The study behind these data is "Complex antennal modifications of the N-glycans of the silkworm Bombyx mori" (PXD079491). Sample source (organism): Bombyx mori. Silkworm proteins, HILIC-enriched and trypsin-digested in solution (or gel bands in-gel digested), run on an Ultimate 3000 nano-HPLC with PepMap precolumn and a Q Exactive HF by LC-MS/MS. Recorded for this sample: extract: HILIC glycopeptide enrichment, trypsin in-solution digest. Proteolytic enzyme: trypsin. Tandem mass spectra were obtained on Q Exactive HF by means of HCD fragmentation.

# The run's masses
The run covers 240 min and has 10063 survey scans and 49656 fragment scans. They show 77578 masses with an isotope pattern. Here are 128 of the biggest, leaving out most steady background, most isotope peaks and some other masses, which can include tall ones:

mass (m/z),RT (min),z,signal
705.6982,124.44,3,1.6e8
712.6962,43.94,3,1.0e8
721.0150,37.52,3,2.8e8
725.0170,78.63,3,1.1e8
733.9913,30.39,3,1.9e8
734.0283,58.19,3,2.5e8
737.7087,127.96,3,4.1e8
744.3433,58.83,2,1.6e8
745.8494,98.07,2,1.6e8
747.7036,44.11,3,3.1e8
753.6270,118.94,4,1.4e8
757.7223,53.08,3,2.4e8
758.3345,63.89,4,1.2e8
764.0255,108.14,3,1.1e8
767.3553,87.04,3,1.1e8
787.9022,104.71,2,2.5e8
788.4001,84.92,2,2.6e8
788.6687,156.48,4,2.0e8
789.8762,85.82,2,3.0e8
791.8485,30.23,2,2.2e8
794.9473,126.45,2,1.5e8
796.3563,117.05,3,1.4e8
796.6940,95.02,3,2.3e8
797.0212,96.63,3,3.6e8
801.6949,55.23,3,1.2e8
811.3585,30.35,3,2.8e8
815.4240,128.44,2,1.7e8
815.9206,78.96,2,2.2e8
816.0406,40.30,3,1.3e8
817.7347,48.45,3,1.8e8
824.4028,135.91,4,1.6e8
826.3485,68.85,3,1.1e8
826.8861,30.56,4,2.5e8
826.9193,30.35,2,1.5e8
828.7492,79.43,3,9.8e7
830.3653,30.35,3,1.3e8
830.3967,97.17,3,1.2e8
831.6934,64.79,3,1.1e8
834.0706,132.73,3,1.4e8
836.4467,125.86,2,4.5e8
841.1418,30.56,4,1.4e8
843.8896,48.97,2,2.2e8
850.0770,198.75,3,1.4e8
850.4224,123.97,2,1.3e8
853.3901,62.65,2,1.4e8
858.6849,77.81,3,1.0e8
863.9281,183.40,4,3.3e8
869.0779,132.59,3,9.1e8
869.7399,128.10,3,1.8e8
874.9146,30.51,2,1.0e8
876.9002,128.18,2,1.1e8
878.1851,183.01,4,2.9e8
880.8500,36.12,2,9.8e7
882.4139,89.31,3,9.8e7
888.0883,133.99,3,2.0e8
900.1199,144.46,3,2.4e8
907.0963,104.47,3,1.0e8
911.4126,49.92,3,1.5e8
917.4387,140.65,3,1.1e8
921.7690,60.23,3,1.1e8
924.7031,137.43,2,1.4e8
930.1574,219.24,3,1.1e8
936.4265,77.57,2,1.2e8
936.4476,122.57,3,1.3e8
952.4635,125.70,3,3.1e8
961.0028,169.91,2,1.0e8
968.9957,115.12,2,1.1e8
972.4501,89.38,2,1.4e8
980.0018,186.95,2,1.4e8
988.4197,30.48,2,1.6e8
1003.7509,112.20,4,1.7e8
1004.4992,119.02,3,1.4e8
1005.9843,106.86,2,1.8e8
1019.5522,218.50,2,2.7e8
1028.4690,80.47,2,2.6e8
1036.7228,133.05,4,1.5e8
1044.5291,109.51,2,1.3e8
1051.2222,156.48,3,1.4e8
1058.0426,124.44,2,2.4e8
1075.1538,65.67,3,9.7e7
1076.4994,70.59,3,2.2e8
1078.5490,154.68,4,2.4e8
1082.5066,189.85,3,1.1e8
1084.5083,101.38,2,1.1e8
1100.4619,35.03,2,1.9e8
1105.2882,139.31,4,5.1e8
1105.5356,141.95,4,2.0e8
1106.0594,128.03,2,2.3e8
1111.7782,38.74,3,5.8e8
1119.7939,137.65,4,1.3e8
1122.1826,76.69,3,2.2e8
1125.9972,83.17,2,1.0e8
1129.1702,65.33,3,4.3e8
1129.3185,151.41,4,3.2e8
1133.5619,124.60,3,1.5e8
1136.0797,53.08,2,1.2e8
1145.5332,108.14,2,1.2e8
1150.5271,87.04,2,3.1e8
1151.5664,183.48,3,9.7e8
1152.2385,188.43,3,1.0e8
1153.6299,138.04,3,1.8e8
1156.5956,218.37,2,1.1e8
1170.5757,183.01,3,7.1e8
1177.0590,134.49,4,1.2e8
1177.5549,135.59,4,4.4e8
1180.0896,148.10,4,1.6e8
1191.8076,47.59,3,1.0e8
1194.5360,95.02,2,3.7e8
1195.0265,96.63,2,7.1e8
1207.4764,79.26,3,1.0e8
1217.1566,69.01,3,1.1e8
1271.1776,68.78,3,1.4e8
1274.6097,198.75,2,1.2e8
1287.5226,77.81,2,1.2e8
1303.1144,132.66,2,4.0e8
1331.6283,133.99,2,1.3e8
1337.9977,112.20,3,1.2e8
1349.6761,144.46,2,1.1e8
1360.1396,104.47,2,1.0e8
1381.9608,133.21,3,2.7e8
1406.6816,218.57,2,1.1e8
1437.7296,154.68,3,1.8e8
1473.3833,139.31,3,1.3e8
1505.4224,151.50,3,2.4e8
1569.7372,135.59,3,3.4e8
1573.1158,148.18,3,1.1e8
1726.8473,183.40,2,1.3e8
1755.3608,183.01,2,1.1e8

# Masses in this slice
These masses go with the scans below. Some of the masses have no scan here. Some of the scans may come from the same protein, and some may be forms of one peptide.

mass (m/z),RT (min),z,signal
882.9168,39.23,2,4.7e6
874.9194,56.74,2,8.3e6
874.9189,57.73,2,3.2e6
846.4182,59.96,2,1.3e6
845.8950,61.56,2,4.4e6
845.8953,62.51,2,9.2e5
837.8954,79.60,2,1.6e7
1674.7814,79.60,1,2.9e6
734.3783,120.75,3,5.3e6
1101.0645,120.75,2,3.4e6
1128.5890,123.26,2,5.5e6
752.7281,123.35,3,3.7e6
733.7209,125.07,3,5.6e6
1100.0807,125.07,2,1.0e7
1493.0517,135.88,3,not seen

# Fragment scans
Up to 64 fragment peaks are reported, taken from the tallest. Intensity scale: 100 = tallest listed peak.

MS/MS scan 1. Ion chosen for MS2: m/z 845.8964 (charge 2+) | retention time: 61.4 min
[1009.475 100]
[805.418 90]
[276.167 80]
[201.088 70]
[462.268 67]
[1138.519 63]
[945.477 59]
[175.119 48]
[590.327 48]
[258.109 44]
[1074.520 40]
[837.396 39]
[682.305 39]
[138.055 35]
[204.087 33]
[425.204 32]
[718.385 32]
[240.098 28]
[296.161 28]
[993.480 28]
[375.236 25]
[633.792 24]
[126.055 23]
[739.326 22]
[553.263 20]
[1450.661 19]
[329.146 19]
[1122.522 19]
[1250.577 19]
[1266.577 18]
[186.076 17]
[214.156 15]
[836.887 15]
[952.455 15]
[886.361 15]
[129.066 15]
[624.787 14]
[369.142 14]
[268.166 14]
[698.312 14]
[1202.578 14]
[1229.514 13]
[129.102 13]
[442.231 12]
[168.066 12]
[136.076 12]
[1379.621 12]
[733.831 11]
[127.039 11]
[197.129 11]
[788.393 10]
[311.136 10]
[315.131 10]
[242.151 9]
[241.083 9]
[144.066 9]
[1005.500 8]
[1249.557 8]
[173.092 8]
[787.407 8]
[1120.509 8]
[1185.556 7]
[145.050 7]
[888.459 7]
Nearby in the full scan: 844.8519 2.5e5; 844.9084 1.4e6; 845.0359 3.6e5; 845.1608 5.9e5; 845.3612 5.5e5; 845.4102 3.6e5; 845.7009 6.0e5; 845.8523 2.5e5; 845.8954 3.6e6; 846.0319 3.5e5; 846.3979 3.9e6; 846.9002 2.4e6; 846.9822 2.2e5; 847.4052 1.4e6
Match: [Gln->pyro-Glu]-QLAEQEGM[Oxidation]SQQSVTR 99%
Ion assignments: y9 1009.475, y7 805.418, y2 276.167, internal AE 201.088, y4 462.268, y10 1138.519, y9-CH4SO 945.477, y1 175.119, y5 590.327, internal EQ 258.109, y10-CH4SO 1074.520, b6 682.305, b4 425.204, y6 718.385, internal EQ-H2O 240.098, b3 296.161, y3 375.236, y11^2+ 633.792, b7 739.326, b5 553.263, internal AEQ 329.146, y11 1266.577, precursor-H2O^2+ 836.887, y8 952.455, b8 886.361, y11-H2O^2+ 624.787, a3 268.166, y12^2+ 698.312, y11-CH4SO 1202.578, b11 1229.514, internal LAEQ 442.231, y13^2+ 733.831, a2 197.129, y7-NH3 788.393, internal AEQ-H2O 311.136, internal QEG 315.131, y11-NH3 1249.557, internal AE-CO 173.092, y7-H2O 787.407, y10-H2O 1120.509, y8-CH4SO 888.459

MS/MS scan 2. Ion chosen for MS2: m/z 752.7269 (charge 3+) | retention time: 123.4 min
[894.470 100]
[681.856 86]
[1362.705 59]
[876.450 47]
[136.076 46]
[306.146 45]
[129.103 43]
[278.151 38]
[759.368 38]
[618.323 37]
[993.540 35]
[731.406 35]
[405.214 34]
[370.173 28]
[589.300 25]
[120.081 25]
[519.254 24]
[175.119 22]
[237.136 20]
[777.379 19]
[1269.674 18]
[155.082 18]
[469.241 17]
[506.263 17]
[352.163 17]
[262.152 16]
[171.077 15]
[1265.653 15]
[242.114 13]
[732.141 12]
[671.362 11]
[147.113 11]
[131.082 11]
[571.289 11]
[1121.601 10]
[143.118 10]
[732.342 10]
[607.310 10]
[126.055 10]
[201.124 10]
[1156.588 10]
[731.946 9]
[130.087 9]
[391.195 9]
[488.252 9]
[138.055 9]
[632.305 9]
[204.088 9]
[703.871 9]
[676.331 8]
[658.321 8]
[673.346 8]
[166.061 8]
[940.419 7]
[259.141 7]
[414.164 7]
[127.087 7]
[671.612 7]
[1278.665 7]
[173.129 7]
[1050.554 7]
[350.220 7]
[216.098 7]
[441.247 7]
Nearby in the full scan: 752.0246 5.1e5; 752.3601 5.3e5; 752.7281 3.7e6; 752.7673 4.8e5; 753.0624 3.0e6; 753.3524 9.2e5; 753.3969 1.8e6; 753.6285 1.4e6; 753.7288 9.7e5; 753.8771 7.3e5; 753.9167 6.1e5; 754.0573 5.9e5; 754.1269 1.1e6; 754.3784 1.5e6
Match: [Carbamidomethyl]-TFVTTSTVPGSQVYLVQESR 65%; alternatively something else 35%
Ion assignments: y12^2+ 681.856, b13 1362.705, b8-H2O 876.450, imm Y 136.076, b2 306.146, a2 278.151, y5 618.323, y8 993.540, y6 731.406, b3 405.214, internal PGSQ 370.173, b5-H2O 589.300, imm F 120.081, y4 519.254, y1 175.119, b7-H2O 777.379, internal PG 155.082, internal PGSQV 469.241, b4 506.263, y2 262.152, y11 1265.653, internal PGS 242.114, a1 131.082, y9 1121.601, b5 607.310, internal VT 201.124, y3 391.195, b4-H2O 488.252, internal PGSQVY 632.305, b6-H2O 676.331, y12-NH3^2+ 673.346, internal PG-CO 127.087, internal VT-CO 173.129, internal SQ 216.098

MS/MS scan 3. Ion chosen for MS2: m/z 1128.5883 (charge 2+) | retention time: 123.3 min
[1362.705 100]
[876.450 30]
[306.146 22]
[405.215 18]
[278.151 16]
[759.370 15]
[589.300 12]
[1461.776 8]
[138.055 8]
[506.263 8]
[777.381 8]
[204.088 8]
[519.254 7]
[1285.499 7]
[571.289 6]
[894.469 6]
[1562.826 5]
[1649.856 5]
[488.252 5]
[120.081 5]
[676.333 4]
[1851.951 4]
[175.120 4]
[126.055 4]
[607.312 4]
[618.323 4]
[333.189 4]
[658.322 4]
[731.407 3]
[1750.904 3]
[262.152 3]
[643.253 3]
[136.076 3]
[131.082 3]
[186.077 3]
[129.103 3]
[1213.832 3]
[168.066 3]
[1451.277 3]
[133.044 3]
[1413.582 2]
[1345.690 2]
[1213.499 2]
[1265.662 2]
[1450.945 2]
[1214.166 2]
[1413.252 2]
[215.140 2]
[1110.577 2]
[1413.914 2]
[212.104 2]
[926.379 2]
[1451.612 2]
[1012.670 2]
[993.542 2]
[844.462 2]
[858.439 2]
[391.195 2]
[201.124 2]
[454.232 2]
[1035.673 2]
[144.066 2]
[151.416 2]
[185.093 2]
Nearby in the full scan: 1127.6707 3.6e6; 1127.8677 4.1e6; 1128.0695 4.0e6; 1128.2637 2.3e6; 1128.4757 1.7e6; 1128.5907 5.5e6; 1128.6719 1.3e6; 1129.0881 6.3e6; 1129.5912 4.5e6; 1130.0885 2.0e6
Match: [Carbamidomethyl]-TFVTTSTVPGSQVYLVQESR 70%; alternatively something else 30%
Ion assignments: b13 1362.705, b8-H2O 876.450, b2 306.146, b3 405.215, a2 278.151, b5-H2O 589.300, y13 1461.776, b4 506.263, b7-H2O 777.381, y4 519.254, b8 894.469, y14 1562.826, y15 1649.856, b4-H2O 488.252, imm F 120.081, b6-H2O 676.333, y17 1851.951, y1 175.120, b5 607.312, y5 618.323, y6 731.407, y16 1750.904, y2 262.152, imm Y 136.076, a1 131.082, y11 1265.662, y8 993.542, y3 391.195, internal VT 201.124

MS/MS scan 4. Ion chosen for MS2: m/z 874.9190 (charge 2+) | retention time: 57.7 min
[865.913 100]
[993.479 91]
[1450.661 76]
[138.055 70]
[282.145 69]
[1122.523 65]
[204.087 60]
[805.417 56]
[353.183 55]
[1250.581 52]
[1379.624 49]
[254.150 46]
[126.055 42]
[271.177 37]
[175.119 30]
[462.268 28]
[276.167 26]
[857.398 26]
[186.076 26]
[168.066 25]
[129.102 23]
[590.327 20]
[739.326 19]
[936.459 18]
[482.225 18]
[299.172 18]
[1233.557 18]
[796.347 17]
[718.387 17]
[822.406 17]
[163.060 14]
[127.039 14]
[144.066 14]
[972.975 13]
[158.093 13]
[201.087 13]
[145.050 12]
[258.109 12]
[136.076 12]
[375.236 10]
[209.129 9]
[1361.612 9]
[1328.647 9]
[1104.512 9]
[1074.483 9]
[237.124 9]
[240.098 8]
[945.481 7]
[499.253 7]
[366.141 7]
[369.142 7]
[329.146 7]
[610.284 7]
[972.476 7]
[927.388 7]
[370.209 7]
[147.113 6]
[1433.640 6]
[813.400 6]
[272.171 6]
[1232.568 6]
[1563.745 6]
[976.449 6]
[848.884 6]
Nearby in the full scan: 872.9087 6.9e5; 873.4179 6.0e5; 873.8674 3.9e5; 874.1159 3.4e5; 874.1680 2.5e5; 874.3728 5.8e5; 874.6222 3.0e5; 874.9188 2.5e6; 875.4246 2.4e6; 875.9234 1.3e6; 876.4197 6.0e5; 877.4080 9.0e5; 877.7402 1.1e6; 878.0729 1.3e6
Match: none found

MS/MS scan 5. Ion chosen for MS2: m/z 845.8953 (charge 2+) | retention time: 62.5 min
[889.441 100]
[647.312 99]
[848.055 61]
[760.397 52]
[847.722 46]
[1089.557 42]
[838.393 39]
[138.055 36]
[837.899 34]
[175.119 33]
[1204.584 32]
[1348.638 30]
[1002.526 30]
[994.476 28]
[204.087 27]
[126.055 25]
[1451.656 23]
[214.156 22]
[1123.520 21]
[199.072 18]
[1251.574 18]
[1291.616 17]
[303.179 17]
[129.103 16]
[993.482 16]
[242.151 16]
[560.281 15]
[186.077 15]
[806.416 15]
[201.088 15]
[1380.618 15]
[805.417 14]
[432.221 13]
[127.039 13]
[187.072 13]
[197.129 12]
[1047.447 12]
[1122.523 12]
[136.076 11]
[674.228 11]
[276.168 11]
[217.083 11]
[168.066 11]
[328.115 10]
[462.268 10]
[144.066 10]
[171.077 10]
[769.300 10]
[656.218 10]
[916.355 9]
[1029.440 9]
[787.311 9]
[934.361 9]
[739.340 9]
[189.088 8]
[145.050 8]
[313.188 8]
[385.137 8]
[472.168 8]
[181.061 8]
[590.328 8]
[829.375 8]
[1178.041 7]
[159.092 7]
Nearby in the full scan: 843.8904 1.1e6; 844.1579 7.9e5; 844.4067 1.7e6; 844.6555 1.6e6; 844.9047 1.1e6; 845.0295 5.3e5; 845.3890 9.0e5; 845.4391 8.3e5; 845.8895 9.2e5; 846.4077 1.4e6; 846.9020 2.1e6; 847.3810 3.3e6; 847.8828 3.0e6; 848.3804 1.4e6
The same precursor as scan 1. The peaks in common include scan 1's y1, y2, y4, y5 and y7.
Match: [Gln->pyro-Glu]-QLAEQEGM[Oxidation]SQQSVTR 90%
Ion assignments: y1 175.119, y7 805.417, a2 197.129, y2 276.168, y4 462.268, y5 590.328

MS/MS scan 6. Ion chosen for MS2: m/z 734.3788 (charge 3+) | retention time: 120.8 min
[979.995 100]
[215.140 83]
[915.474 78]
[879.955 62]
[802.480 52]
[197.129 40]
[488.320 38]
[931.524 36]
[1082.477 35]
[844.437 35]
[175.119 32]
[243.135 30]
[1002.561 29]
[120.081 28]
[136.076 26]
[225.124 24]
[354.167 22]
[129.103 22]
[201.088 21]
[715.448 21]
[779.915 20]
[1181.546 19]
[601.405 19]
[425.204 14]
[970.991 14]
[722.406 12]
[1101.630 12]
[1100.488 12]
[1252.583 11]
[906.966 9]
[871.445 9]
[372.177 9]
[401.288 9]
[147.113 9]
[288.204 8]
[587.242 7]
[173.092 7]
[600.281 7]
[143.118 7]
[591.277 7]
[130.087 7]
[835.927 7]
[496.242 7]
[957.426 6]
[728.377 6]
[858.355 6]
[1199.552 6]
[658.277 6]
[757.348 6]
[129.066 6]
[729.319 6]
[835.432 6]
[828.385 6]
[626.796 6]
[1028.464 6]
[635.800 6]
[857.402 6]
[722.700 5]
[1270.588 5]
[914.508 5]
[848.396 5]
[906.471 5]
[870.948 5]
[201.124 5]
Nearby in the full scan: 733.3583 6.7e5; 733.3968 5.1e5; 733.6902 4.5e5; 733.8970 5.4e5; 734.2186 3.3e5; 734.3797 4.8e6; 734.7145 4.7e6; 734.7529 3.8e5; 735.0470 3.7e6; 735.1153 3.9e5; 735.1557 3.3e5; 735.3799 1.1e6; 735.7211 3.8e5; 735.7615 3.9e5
Match: ELEAAEDRADVAESNLSLIR 99%
Ion assignments: y18^2+ 979.995, a2 215.140, y17^2+ 915.474, y16^2+ 879.955, y7 802.480, y4 488.320, y8 931.524, b10-H2O 1082.477, y15^2+ 844.437, y1 175.119, b2 243.135, y9 1002.561, b2-H2O 225.124, b3-H2O 354.167, internal EA 201.088, y6 715.448, y14^2+ 779.915, b11-H2O 1181.546, y5 601.405, b4-H2O 425.204, y18-H2O^2+ 970.991, y13^2+ 722.406, y10 1101.630, b10 1100.488, b12-H2O 1252.583, y17-NH3^2+ 906.966, y16-NH3^2+ 871.445, b3 372.177, y3 401.288, y2 288.204, internal EA-CO 173.092, b11^2+ 600.281, b11-H2O^2+ 591.277, y15-NH3^2+ 835.927, b5-H2O 496.242, precursor-H2O^3+ 728.377, b11 1199.552, y15-H2O^2+ 835.432, b12-H2O^2+ 626.796, b12^2+ 635.800, b16^2+ 857.402, b12 1270.588, b16-H2O^2+ 848.396, y17-H2O^2+ 906.471, y16-H2O^2+ 870.948, internal LS 201.124

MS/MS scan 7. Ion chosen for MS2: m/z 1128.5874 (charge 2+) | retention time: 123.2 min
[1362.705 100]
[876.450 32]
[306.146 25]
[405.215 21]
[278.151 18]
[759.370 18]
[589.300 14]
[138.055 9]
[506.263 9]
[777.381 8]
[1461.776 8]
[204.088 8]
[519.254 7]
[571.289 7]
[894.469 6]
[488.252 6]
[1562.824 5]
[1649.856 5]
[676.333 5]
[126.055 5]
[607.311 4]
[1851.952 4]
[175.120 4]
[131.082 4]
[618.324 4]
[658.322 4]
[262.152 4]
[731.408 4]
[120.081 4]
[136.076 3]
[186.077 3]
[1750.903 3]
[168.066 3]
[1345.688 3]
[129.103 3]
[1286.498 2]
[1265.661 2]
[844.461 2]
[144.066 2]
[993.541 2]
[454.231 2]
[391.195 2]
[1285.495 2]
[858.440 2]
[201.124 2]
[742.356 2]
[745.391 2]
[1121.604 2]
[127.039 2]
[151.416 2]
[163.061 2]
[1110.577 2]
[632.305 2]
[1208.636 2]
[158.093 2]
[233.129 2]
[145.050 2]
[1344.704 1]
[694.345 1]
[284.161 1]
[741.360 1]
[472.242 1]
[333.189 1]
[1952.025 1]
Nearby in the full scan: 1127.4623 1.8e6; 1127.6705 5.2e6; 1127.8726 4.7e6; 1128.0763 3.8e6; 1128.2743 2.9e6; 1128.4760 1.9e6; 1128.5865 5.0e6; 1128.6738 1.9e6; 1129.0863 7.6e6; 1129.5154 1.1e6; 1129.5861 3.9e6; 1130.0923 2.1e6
Match: [Carbamidomethyl]-TFVTTSTVPGSQVYLVQESR 70%; alternatively something else 30%
Ion assignments: b13 1362.705, b8-H2O 876.450, b2 306.146, b3 405.215, a2 278.151, b5-H2O 589.300, b4 506.263, b7-H2O 777.381, y13 1461.776, y4 519.254, b8 894.469, b4-H2O 488.252, y14 1562.824, y15 1649.856, b6-H2O 676.333, b5 607.311, y17 1851.952, y1 175.120, a1 131.082, y5 618.324, y2 262.152, y6 731.408, imm F 120.081, imm Y 136.076, y16 1750.903, y11 1265.661, y8 993.541, y3 391.195, internal VT 201.124, y9 1121.604, internal PGSQVY 632.305, y10 1208.636, y1-NH3 158.093, b6 694.345

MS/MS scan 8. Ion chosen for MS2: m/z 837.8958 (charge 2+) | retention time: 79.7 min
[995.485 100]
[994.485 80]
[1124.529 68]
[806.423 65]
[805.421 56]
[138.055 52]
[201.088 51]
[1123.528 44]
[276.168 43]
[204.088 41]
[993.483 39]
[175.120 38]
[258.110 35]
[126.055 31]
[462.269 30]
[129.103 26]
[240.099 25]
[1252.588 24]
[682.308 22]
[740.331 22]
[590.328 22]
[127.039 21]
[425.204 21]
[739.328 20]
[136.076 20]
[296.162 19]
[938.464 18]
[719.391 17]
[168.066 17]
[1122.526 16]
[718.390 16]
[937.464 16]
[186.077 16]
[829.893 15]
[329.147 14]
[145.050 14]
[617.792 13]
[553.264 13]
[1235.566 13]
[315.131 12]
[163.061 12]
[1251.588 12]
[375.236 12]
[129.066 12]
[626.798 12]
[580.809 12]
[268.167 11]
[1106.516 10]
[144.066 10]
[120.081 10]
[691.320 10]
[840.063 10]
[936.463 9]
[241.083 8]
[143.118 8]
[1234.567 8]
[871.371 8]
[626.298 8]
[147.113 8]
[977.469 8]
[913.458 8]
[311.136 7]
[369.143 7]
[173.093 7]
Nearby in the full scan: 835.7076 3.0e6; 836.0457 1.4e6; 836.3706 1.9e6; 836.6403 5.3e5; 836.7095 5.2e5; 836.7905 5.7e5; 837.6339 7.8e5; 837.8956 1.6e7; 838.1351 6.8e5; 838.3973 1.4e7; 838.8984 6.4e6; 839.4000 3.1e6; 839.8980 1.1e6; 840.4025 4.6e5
Relative to scan 5, the neutral mass is about 16.00 Da lighter. The peaks in common include scan 5's y1, y2, y4, y5 and y7.
Match: [Gln->pyro-Glu]-QLAEQEGMSQQSVTR 99%
Ion assignments: y7 805.421, y2 276.168, y9 993.483, y1 175.120, y4 462.269, b6 682.308, y5 590.328, b4 425.204, b7 739.328, b3 296.162, y10 1122.526, y6 718.390, internal AEQ 329.147, b5 553.264, internal QEG 315.131, y3 375.236, a3 268.167, y8 936.463, internal AEQ-H2O 311.136

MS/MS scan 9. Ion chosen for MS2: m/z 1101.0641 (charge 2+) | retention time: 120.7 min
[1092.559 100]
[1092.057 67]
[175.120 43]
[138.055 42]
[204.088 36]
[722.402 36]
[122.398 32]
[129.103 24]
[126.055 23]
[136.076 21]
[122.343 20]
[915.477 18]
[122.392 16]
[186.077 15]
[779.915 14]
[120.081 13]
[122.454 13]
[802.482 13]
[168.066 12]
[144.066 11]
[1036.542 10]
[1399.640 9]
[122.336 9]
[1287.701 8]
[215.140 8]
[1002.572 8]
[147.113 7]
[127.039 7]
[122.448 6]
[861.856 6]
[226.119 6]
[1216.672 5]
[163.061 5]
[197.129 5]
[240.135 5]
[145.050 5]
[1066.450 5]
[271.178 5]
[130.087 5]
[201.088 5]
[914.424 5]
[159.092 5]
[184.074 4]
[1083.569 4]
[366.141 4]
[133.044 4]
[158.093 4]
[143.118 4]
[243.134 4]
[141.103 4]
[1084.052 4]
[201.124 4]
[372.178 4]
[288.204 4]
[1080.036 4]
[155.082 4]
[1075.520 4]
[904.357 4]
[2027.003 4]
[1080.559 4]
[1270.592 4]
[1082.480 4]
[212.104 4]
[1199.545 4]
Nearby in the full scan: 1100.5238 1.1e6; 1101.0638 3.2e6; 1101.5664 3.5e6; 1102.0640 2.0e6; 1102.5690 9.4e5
Same neutral mass as scan 6, in a different charge state and at about the same time. The peaks in common include that scan's b12, y1, y2, y7, y9, y13^2+, y14^2+ and y17^2+.
Match: ELEAAEDRADVAESNLSLIR 99%
Ion assignments: precursor-H2O^2+ iso1 1092.559, precursor-H2O^2+ 1092.057, y1 175.120, y13^2+ 722.402, y17^2+ 915.477, y14^2+ 779.915, y7 802.482, y19^2+ 1036.542, b13 1399.640, y12 1287.701, a2 215.140, y9 1002.572, y2-NH3 271.178, internal EA 201.088, b8 914.424, y1-NH3 158.093, b2 243.134, internal LS 201.124, b3 372.178, y2 288.204, b19 2027.003, b12 1270.592, b10-H2O 1082.480

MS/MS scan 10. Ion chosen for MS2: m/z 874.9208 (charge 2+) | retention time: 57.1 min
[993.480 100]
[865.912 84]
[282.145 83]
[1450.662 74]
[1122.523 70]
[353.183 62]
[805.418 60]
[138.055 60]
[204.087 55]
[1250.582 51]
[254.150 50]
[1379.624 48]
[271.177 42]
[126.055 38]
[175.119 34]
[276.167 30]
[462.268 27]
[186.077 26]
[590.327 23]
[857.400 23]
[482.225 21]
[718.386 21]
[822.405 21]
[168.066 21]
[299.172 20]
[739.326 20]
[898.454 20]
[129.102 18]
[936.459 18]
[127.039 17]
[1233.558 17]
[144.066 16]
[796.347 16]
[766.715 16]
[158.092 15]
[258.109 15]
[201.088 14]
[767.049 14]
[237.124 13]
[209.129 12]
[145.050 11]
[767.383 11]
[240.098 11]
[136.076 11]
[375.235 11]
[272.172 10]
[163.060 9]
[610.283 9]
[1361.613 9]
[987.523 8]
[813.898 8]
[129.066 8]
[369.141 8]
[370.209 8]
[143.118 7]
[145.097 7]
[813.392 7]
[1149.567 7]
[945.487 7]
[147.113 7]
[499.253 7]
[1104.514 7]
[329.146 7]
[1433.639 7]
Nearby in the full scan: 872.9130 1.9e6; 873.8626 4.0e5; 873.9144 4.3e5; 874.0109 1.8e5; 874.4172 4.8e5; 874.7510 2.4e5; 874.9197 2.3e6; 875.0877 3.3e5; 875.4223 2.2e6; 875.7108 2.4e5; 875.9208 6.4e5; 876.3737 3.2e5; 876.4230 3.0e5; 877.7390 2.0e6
Match: not identified

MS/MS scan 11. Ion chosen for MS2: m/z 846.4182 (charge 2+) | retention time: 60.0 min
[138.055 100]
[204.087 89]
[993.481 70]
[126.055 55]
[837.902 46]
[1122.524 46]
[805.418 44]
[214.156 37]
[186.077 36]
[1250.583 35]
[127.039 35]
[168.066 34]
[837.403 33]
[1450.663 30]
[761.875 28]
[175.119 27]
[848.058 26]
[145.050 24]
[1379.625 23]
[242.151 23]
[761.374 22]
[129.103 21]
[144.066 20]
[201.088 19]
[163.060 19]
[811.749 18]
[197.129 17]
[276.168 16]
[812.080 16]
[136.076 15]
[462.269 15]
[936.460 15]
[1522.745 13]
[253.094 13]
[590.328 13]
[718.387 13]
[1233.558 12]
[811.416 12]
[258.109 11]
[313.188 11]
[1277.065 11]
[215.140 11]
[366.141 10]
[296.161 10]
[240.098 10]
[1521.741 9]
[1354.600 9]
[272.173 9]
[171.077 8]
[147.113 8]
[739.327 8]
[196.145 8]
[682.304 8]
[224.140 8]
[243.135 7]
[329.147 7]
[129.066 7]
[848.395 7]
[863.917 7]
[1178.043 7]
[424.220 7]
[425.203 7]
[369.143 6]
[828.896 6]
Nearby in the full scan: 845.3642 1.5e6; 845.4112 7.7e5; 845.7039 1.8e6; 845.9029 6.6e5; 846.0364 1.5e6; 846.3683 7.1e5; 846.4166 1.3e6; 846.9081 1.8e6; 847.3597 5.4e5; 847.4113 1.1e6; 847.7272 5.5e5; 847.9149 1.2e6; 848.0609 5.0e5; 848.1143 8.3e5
Compared with scan 8, the neutral mass is about 17.04 Da heavier. Recurring here: scan 8's y2, y4, y5, y6, y7, y8, y9 and y10.
Match: QLAEQEGMSQQSVTR 99%
Ion assignments: y9 993.481, precursor-H2O^2+ iso1 837.902, y10 1122.524, y7 805.418, a2 214.156, y11 1250.583, precursor-H2O^2+ 837.403, y13 1450.663, y1 175.119, y12 1379.625, b2 242.151, internal AE 201.088, y2 276.168, y4 462.269, y8 936.460, y5 590.328, y6 718.387, y11-NH3 1233.558, internal EQ 258.109, b3 313.188, b3-NH3 296.161, internal EQ-H2O 240.098, b7-NH3 739.327, b6-NH3 682.304, b2-H2O 224.140, internal AEQ 329.147, b4-H2O 424.220, b4-NH3 425.203

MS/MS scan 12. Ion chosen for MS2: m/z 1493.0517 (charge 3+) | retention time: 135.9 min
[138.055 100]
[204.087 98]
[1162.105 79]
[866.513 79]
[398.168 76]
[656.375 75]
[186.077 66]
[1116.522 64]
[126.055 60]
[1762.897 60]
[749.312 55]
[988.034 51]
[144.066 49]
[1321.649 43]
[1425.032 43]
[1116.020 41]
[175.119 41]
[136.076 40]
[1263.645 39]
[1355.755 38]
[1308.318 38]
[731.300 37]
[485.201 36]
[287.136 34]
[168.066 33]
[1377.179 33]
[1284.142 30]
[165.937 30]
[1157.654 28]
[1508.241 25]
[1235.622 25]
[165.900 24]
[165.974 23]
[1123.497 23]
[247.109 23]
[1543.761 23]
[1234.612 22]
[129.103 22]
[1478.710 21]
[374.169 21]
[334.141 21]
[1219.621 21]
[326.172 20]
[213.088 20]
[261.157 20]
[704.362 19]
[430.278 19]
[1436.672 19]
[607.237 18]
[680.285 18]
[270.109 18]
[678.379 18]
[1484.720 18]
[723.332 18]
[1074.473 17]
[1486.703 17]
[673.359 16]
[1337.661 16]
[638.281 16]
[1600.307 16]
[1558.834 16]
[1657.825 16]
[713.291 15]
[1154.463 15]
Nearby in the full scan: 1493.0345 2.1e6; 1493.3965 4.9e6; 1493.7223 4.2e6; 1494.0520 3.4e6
Match: none found

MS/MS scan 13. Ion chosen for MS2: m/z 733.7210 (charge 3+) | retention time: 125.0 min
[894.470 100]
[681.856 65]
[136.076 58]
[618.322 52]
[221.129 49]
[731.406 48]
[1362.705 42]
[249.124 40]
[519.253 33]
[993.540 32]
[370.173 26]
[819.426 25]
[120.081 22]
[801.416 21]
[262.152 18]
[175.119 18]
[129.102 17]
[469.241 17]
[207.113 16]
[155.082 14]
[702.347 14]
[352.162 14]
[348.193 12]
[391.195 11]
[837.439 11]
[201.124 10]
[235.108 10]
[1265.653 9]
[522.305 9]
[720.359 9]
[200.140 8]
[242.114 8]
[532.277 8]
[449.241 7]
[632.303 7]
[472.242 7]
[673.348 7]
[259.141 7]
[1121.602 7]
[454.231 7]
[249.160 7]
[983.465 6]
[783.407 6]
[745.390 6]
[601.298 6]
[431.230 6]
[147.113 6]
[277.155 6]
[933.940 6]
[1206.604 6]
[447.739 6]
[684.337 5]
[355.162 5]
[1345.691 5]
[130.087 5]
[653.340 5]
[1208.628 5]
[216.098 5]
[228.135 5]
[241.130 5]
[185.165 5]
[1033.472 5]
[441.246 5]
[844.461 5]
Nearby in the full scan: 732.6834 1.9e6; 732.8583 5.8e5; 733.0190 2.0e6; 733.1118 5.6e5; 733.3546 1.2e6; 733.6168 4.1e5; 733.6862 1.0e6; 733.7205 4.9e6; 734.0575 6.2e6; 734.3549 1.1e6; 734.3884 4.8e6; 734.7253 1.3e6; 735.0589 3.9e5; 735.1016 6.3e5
Match: TFVTTSTVPGSQVYLVQESR 99%
Ion assignments: y7 894.470, y12^2+ 681.856, imm Y 136.076, y5 618.322, a2 221.129, y6 731.406, y12 1362.705, b2 249.124, y4 519.253, y8 993.540, internal PGSQ 370.173, b8-H2O 819.426, imm F 120.081, y2 262.152, y1 175.119, internal PGSQV 469.241, internal PG 155.082, b3 348.193, y3 391.195, b8 837.439, internal VT 201.124, y11 1265.653, b7-H2O 720.359, internal QV-CO 200.140, internal PGS 242.114, b5-H2O 532.277, b4 449.241, internal PGSQVY 632.303, y12-NH3^2+ 673.348, y9 1121.602, internal YL-CO 249.160, y5-NH3 601.298, b4-H2O 431.230, internal YL 277.155, b12 1206.604, y7^2+ 447.739, y10 1208.628, internal SQ 216.098, internal QV 228.135

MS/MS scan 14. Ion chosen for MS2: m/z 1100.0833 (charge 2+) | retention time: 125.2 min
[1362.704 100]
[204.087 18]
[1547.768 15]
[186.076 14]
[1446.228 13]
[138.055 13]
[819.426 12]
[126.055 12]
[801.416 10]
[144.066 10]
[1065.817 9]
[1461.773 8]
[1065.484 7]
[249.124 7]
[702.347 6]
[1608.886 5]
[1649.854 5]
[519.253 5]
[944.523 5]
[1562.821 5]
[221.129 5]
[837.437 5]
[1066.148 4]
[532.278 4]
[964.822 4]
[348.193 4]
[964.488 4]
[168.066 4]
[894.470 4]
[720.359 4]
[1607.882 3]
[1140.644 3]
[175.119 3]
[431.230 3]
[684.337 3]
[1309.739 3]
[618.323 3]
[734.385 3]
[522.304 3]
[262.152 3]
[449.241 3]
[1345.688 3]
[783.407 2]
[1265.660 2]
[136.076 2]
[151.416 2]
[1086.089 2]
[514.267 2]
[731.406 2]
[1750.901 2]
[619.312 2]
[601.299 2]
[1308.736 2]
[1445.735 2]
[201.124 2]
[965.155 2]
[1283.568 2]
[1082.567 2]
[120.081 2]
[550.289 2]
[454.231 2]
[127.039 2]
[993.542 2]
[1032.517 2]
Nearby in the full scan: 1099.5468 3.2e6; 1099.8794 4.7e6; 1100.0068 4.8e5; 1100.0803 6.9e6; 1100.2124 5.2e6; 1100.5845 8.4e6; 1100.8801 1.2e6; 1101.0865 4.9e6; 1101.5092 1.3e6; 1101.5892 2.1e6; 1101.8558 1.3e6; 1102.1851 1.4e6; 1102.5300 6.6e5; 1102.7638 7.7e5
Same neutral mass as scan 13, at another charge and at about the same time. The peaks in common include that scan's y2, y4, y5, y6, y7, y8, y11 and y12.
Match: TFVTTSTVPGSQVYLVQESR 99%
Ion assignments: y12 1362.704, b8-H2O 819.426, y13 1461.773, b2 249.124, y15 1649.854, y4 519.253, y14 1562.821, a2 221.129, b8 837.437, b5-H2O 532.278, b3 348.193, y7 894.470, b7-H2O 720.359, y1 175.119, b4-H2O 431.230, y5 618.323, y2 262.152, b4 449.241, y12-NH3 1345.688, y11 1265.660, imm Y 136.076, y6 731.406, y16 1750.901, b6-H2O 619.312, y5-NH3 601.299, internal VT 201.124, imm F 120.081, b5 550.289, y8 993.542

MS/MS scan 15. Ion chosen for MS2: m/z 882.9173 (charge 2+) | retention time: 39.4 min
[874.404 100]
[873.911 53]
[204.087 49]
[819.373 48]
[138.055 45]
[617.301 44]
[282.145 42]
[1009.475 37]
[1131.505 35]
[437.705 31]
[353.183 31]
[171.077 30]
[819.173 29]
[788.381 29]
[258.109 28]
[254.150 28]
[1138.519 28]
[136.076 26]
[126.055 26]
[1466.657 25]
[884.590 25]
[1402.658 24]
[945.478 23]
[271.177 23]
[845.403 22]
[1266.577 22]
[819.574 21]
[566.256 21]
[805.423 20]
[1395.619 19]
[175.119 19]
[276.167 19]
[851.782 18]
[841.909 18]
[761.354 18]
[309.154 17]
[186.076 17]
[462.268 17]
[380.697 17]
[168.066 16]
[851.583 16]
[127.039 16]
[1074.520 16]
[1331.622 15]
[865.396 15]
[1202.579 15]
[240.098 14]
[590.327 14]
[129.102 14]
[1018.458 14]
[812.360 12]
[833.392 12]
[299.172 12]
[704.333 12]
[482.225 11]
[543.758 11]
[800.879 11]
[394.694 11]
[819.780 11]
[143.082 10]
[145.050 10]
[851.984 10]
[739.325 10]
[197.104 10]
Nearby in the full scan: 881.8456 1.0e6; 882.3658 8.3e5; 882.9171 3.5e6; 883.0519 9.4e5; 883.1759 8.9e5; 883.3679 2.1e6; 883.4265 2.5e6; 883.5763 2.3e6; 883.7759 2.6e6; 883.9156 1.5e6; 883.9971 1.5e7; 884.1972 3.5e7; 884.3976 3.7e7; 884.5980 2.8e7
Match: no confident match

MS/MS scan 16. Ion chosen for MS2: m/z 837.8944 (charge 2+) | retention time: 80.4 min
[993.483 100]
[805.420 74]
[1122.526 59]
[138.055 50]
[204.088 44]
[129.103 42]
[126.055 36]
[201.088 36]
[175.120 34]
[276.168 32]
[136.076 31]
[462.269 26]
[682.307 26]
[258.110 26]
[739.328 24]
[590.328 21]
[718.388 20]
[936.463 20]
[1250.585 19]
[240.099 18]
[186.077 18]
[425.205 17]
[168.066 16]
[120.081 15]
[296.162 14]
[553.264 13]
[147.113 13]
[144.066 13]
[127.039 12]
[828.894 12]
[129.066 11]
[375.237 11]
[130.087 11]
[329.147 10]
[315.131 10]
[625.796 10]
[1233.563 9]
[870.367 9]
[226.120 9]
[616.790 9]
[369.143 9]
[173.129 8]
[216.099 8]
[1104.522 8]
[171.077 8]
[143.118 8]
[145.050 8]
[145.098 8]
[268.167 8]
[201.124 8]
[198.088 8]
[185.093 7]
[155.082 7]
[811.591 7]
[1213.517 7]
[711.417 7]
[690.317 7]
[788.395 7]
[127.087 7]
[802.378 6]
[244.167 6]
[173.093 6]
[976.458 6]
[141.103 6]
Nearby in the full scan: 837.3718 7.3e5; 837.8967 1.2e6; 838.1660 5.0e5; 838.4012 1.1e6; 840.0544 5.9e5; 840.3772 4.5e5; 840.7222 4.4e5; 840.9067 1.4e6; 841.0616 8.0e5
Same precursor as scan 8. Recurring here: scan 8's y3, y4, y5, y6, y7, y8, y9 and y10.
Match: [Gln->pyro-Glu]-QLAEQEGMSQQSVTR 99%
Ion assignments: y9 993.483, y7 805.420, y10 1122.526, internal AE 201.088, y1 175.120, y2 276.168, y4 462.269, b6 682.307, internal EQ 258.110, b7 739.328, y5 590.328, y6 718.388, y8 936.463, y11 1250.585, internal EQ-H2O 240.099, b4 425.205, b3 296.162, b5 553.264, precursor-H2O^2+ 828.894, y3 375.237, internal AEQ 329.147, internal QEG 315.131, y11^2+ 625.796, y11-NH3 1233.563, b8 870.367, y11-H2O^2+ 616.790, internal VT-CO 173.129, internal SQ 216.099, y10-H2O 1104.522, a3 268.167, internal VT 201.124, internal SQ-H2O 198.088, b11 1213.517, y12^2+ 690.317, y7-NH3 788.395, internal AE-CO 173.093, y9-NH3 976.458

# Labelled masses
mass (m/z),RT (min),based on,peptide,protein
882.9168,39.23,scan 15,not assigned,-
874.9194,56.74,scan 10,not assigned,-
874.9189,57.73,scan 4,not assigned,-
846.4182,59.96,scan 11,QLAEQEGMSQQSVTR,Paramyosin (B3VTP0)
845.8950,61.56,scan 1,[Gln->pyro-Glu]-QLAEQEGM[Oxidation]SQQSVTR,Paramyosin (B3VTP0)
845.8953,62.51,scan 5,[Gln->pyro-Glu]-QLAEQEGM[Oxidation]SQQSVTR,Paramyosin (B3VTP0)
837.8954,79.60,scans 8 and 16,[Gln->pyro-Glu]-QLAEQEGMSQQSVTR,Paramyosin (B3VTP0)
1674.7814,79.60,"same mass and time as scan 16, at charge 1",[Gln->pyro-Glu]-QLAEQEGMSQQSVTR,Paramyosin (B3VTP0)
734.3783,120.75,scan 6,ELEAAEDRADVAESNLSLIR,Paramyosin (B3VTP0)
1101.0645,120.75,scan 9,ELEAAEDRADVAESNLSLIR,Paramyosin (B3VTP0)
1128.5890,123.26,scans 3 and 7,[Carbamidomethyl]-TFVTTSTVPGSQVYLVQESR (uncertain),"Paramyosin (B3VTP0), if the peptide is right"
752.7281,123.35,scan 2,[Carbamidomethyl]-TFVTTSTVPGSQVYLVQESR (uncertain),"Paramyosin (B3VTP0), if the peptide is right"
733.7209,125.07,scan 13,TFVTTSTVPGSQVYLVQESR,Paramyosin (B3VTP0)
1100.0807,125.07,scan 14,TFVTTSTVPGSQVYLVQESR,Paramyosin (B3VTP0)
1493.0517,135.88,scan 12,not assigned,-

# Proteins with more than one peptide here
- Scans 1, 5, 6, 8, 9, 11, 13, 14 and 16: 3 peptides of Paramyosin (100174848, B3VTP0). These scans cover residues 807-821, 828-847 and 852-871 of its 878 residues. Scans 2, 3 and 7 may belong here too.